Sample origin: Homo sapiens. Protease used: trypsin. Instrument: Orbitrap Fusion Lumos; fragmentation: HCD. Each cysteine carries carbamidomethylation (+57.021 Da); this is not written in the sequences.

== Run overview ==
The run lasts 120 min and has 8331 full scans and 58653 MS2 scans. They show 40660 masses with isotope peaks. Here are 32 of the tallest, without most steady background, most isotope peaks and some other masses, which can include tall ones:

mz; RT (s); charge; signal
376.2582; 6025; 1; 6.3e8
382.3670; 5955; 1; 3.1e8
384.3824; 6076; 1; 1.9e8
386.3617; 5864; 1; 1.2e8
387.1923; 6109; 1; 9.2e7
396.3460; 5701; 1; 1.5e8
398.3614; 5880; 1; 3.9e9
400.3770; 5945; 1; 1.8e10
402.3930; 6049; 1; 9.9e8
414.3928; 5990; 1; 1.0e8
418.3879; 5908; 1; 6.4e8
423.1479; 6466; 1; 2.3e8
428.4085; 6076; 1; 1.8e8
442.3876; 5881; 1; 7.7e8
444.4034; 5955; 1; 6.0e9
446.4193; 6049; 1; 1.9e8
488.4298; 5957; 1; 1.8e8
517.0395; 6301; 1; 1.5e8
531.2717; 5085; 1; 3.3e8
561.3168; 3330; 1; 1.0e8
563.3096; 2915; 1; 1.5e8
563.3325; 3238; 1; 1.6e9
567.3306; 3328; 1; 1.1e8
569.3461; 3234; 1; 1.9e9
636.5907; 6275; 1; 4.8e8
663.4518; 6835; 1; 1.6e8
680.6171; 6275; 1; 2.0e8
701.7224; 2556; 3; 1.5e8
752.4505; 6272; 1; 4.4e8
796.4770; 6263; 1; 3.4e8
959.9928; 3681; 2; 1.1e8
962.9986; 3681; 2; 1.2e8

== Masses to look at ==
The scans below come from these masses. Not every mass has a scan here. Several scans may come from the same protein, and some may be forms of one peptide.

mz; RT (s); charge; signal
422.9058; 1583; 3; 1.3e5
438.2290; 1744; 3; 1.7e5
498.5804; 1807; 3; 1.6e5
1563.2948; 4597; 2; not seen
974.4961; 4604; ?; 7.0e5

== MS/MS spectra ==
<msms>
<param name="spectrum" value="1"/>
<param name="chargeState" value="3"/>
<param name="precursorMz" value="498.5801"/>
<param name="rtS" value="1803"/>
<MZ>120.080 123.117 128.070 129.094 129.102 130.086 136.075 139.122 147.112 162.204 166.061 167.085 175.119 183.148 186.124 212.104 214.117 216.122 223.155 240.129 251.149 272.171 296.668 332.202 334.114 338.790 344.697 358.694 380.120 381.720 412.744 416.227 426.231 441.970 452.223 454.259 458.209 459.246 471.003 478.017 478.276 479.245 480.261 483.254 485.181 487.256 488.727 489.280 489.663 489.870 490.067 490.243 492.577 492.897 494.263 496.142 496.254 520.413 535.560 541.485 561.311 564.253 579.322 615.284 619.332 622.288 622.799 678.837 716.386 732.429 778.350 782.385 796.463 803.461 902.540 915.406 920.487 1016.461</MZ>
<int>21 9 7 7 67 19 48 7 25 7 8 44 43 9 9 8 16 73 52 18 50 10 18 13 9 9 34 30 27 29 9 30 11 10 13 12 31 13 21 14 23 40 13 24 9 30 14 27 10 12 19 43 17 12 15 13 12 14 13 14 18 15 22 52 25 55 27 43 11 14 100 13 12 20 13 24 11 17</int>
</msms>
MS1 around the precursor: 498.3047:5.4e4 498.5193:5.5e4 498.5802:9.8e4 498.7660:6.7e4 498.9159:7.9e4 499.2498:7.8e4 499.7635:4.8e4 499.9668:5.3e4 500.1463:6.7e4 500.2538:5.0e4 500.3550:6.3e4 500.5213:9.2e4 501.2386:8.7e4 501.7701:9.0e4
Suggested sequence: HLVQTHYYNYR (very strong, 99%)
Source protein: Ribonuclease P protein subunit p40 (RPP40, O75818)
Labelled peaks:
175.119: y1
452.223: y3
615.284: y4
778.350: y5
915.406: y6
458.209: y6++
1016.461: y7
622.288: y9++
678.837: y10++
251.149: b2
478.276: b4
579.322: b5
716.386: b6
358.694: b6++
564.253: y8-NH3++
561.311: b5-H2O
223.155: a2
492.577: parent-H2O+++
136.075: immonium Y

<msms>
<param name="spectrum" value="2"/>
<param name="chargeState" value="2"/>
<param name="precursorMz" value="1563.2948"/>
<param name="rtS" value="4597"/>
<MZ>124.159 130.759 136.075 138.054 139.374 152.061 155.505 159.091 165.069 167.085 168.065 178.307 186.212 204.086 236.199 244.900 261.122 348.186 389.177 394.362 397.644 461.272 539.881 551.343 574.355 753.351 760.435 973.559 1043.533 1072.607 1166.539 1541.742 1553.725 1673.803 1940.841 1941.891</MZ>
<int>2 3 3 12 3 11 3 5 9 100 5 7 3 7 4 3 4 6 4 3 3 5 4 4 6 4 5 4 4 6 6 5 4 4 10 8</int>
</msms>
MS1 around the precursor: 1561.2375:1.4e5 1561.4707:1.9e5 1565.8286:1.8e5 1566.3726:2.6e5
Suggested sequence: ALYLLWVNVLGPWFTADSGTPAPEHNEK (strong, 90%)
Source protein: Transmembrane protein 208 (TMEM208, Q9BTX3)
Labelled peaks:
753.351: y6
1166.539: y11
1940.841: y18
348.186: b3
461.272: b4
574.355: b5
760.435: b6
973.559: b8
1072.607: b9
136.075: immonium Y
159.091: immonium W

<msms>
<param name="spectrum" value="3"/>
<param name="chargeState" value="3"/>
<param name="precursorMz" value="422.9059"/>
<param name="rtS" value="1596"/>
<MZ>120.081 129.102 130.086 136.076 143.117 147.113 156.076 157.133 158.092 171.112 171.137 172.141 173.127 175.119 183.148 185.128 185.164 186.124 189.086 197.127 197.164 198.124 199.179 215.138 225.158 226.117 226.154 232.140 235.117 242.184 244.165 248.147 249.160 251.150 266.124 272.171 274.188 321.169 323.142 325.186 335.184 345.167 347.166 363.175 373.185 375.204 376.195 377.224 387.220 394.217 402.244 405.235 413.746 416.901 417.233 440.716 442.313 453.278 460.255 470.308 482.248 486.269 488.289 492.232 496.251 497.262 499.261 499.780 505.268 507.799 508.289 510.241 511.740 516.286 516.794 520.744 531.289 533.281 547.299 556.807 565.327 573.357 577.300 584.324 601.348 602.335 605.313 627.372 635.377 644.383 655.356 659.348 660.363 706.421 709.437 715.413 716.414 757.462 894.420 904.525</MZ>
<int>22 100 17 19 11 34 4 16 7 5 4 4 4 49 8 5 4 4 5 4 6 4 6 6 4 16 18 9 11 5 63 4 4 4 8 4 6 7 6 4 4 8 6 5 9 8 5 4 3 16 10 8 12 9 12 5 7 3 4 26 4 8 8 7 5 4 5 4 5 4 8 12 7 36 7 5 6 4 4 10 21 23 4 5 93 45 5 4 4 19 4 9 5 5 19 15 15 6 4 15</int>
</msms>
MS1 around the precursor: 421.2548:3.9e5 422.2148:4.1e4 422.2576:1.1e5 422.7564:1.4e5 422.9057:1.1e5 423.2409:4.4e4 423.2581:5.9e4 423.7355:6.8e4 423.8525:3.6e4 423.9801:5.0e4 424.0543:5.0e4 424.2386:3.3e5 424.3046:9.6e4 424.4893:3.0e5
Suggested sequence: HPQFLKNQVR (very strong, 99%)
Source protein: Lathosterol oxidase (SC5D, O75845)
Labelled peaks:
175.119: y1
274.188: y2
402.244: y3
516.286: y4
644.383: y5
757.462: y6
904.525: y7
516.794: y8++
565.327: y9++
235.117: b2
363.175: b3
510.241: b4
497.262: b8++
158.092: y1-NH3
499.261: y4-NH3
508.289: y8-NH3++
556.807: y9-NH3++
345.167: b3-H2O
492.232: b4-H2O
605.313: b5-H2O
335.184: a3
482.248: a4
416.901: parent-H2O+++
417.233: parent-NH3+++
373.185: internal-PQF
486.269: internal-PQFL
120.081: immonium F
Another precursor seems to contribute: RVTIMPK/2 at m/z 422.76, with y1 147.113, y2 244.165, y3 375.204, b4 470.308, y4 488.289, b5 601.348

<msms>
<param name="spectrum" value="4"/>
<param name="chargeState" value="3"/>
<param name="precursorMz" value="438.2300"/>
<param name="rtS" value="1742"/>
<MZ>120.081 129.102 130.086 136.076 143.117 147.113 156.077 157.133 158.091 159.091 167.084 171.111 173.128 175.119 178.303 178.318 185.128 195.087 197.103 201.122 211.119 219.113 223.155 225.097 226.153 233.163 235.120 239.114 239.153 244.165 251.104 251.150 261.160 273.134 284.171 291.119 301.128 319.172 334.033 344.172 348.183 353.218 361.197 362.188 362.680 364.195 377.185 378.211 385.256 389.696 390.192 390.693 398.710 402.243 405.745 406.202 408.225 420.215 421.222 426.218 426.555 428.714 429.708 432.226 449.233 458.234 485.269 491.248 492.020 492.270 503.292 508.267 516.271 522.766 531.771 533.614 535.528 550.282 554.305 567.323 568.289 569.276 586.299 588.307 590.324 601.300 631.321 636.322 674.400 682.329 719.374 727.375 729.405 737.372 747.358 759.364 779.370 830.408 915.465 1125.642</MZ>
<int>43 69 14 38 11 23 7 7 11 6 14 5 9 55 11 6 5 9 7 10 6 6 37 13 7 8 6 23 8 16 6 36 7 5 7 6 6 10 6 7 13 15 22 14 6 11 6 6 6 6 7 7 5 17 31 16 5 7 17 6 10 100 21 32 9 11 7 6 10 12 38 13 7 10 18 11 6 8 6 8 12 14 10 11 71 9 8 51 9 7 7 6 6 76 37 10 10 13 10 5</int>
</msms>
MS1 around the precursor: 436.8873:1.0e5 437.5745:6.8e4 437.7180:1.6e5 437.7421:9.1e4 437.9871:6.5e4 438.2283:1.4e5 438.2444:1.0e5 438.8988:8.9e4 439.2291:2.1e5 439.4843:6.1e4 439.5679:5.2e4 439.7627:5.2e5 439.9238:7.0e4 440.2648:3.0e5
Suggested sequence: HLFTSHSTGIGR (very strong, 99%)
Source protein: Epoxide hydrolase 4 (EPHX4, Q8IUS5)
Labelled peaks:
175.119: y1
402.243: y4
503.292: y5
590.324: y6
727.375: y7
364.195: y7++
915.465: y9
458.234: y9++
531.771: y10++
588.307: y11++
251.150: b2
586.299: b5
362.188: b6++
158.091: y1-NH3
398.710: y8-H2O++
449.233: y9-H2O++
522.766: y10-H2O++
568.289: b5-H2O
223.155: a2
432.226: parent-H2O+++
120.081: immonium F

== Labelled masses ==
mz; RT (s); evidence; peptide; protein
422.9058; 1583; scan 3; HPQFLKNQVR; SC5D
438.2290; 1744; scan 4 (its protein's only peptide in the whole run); HLFTSHSTGIGR; EPHX4 (rests on one peptide)
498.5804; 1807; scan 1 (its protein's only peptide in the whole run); HLVQTHYYNYR; RPP40 (rests on one peptide)
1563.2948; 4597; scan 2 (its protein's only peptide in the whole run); ALYLLWVNVLGPWFTADSGTPAPEHNEK; TMEM208 (rests on one peptide)
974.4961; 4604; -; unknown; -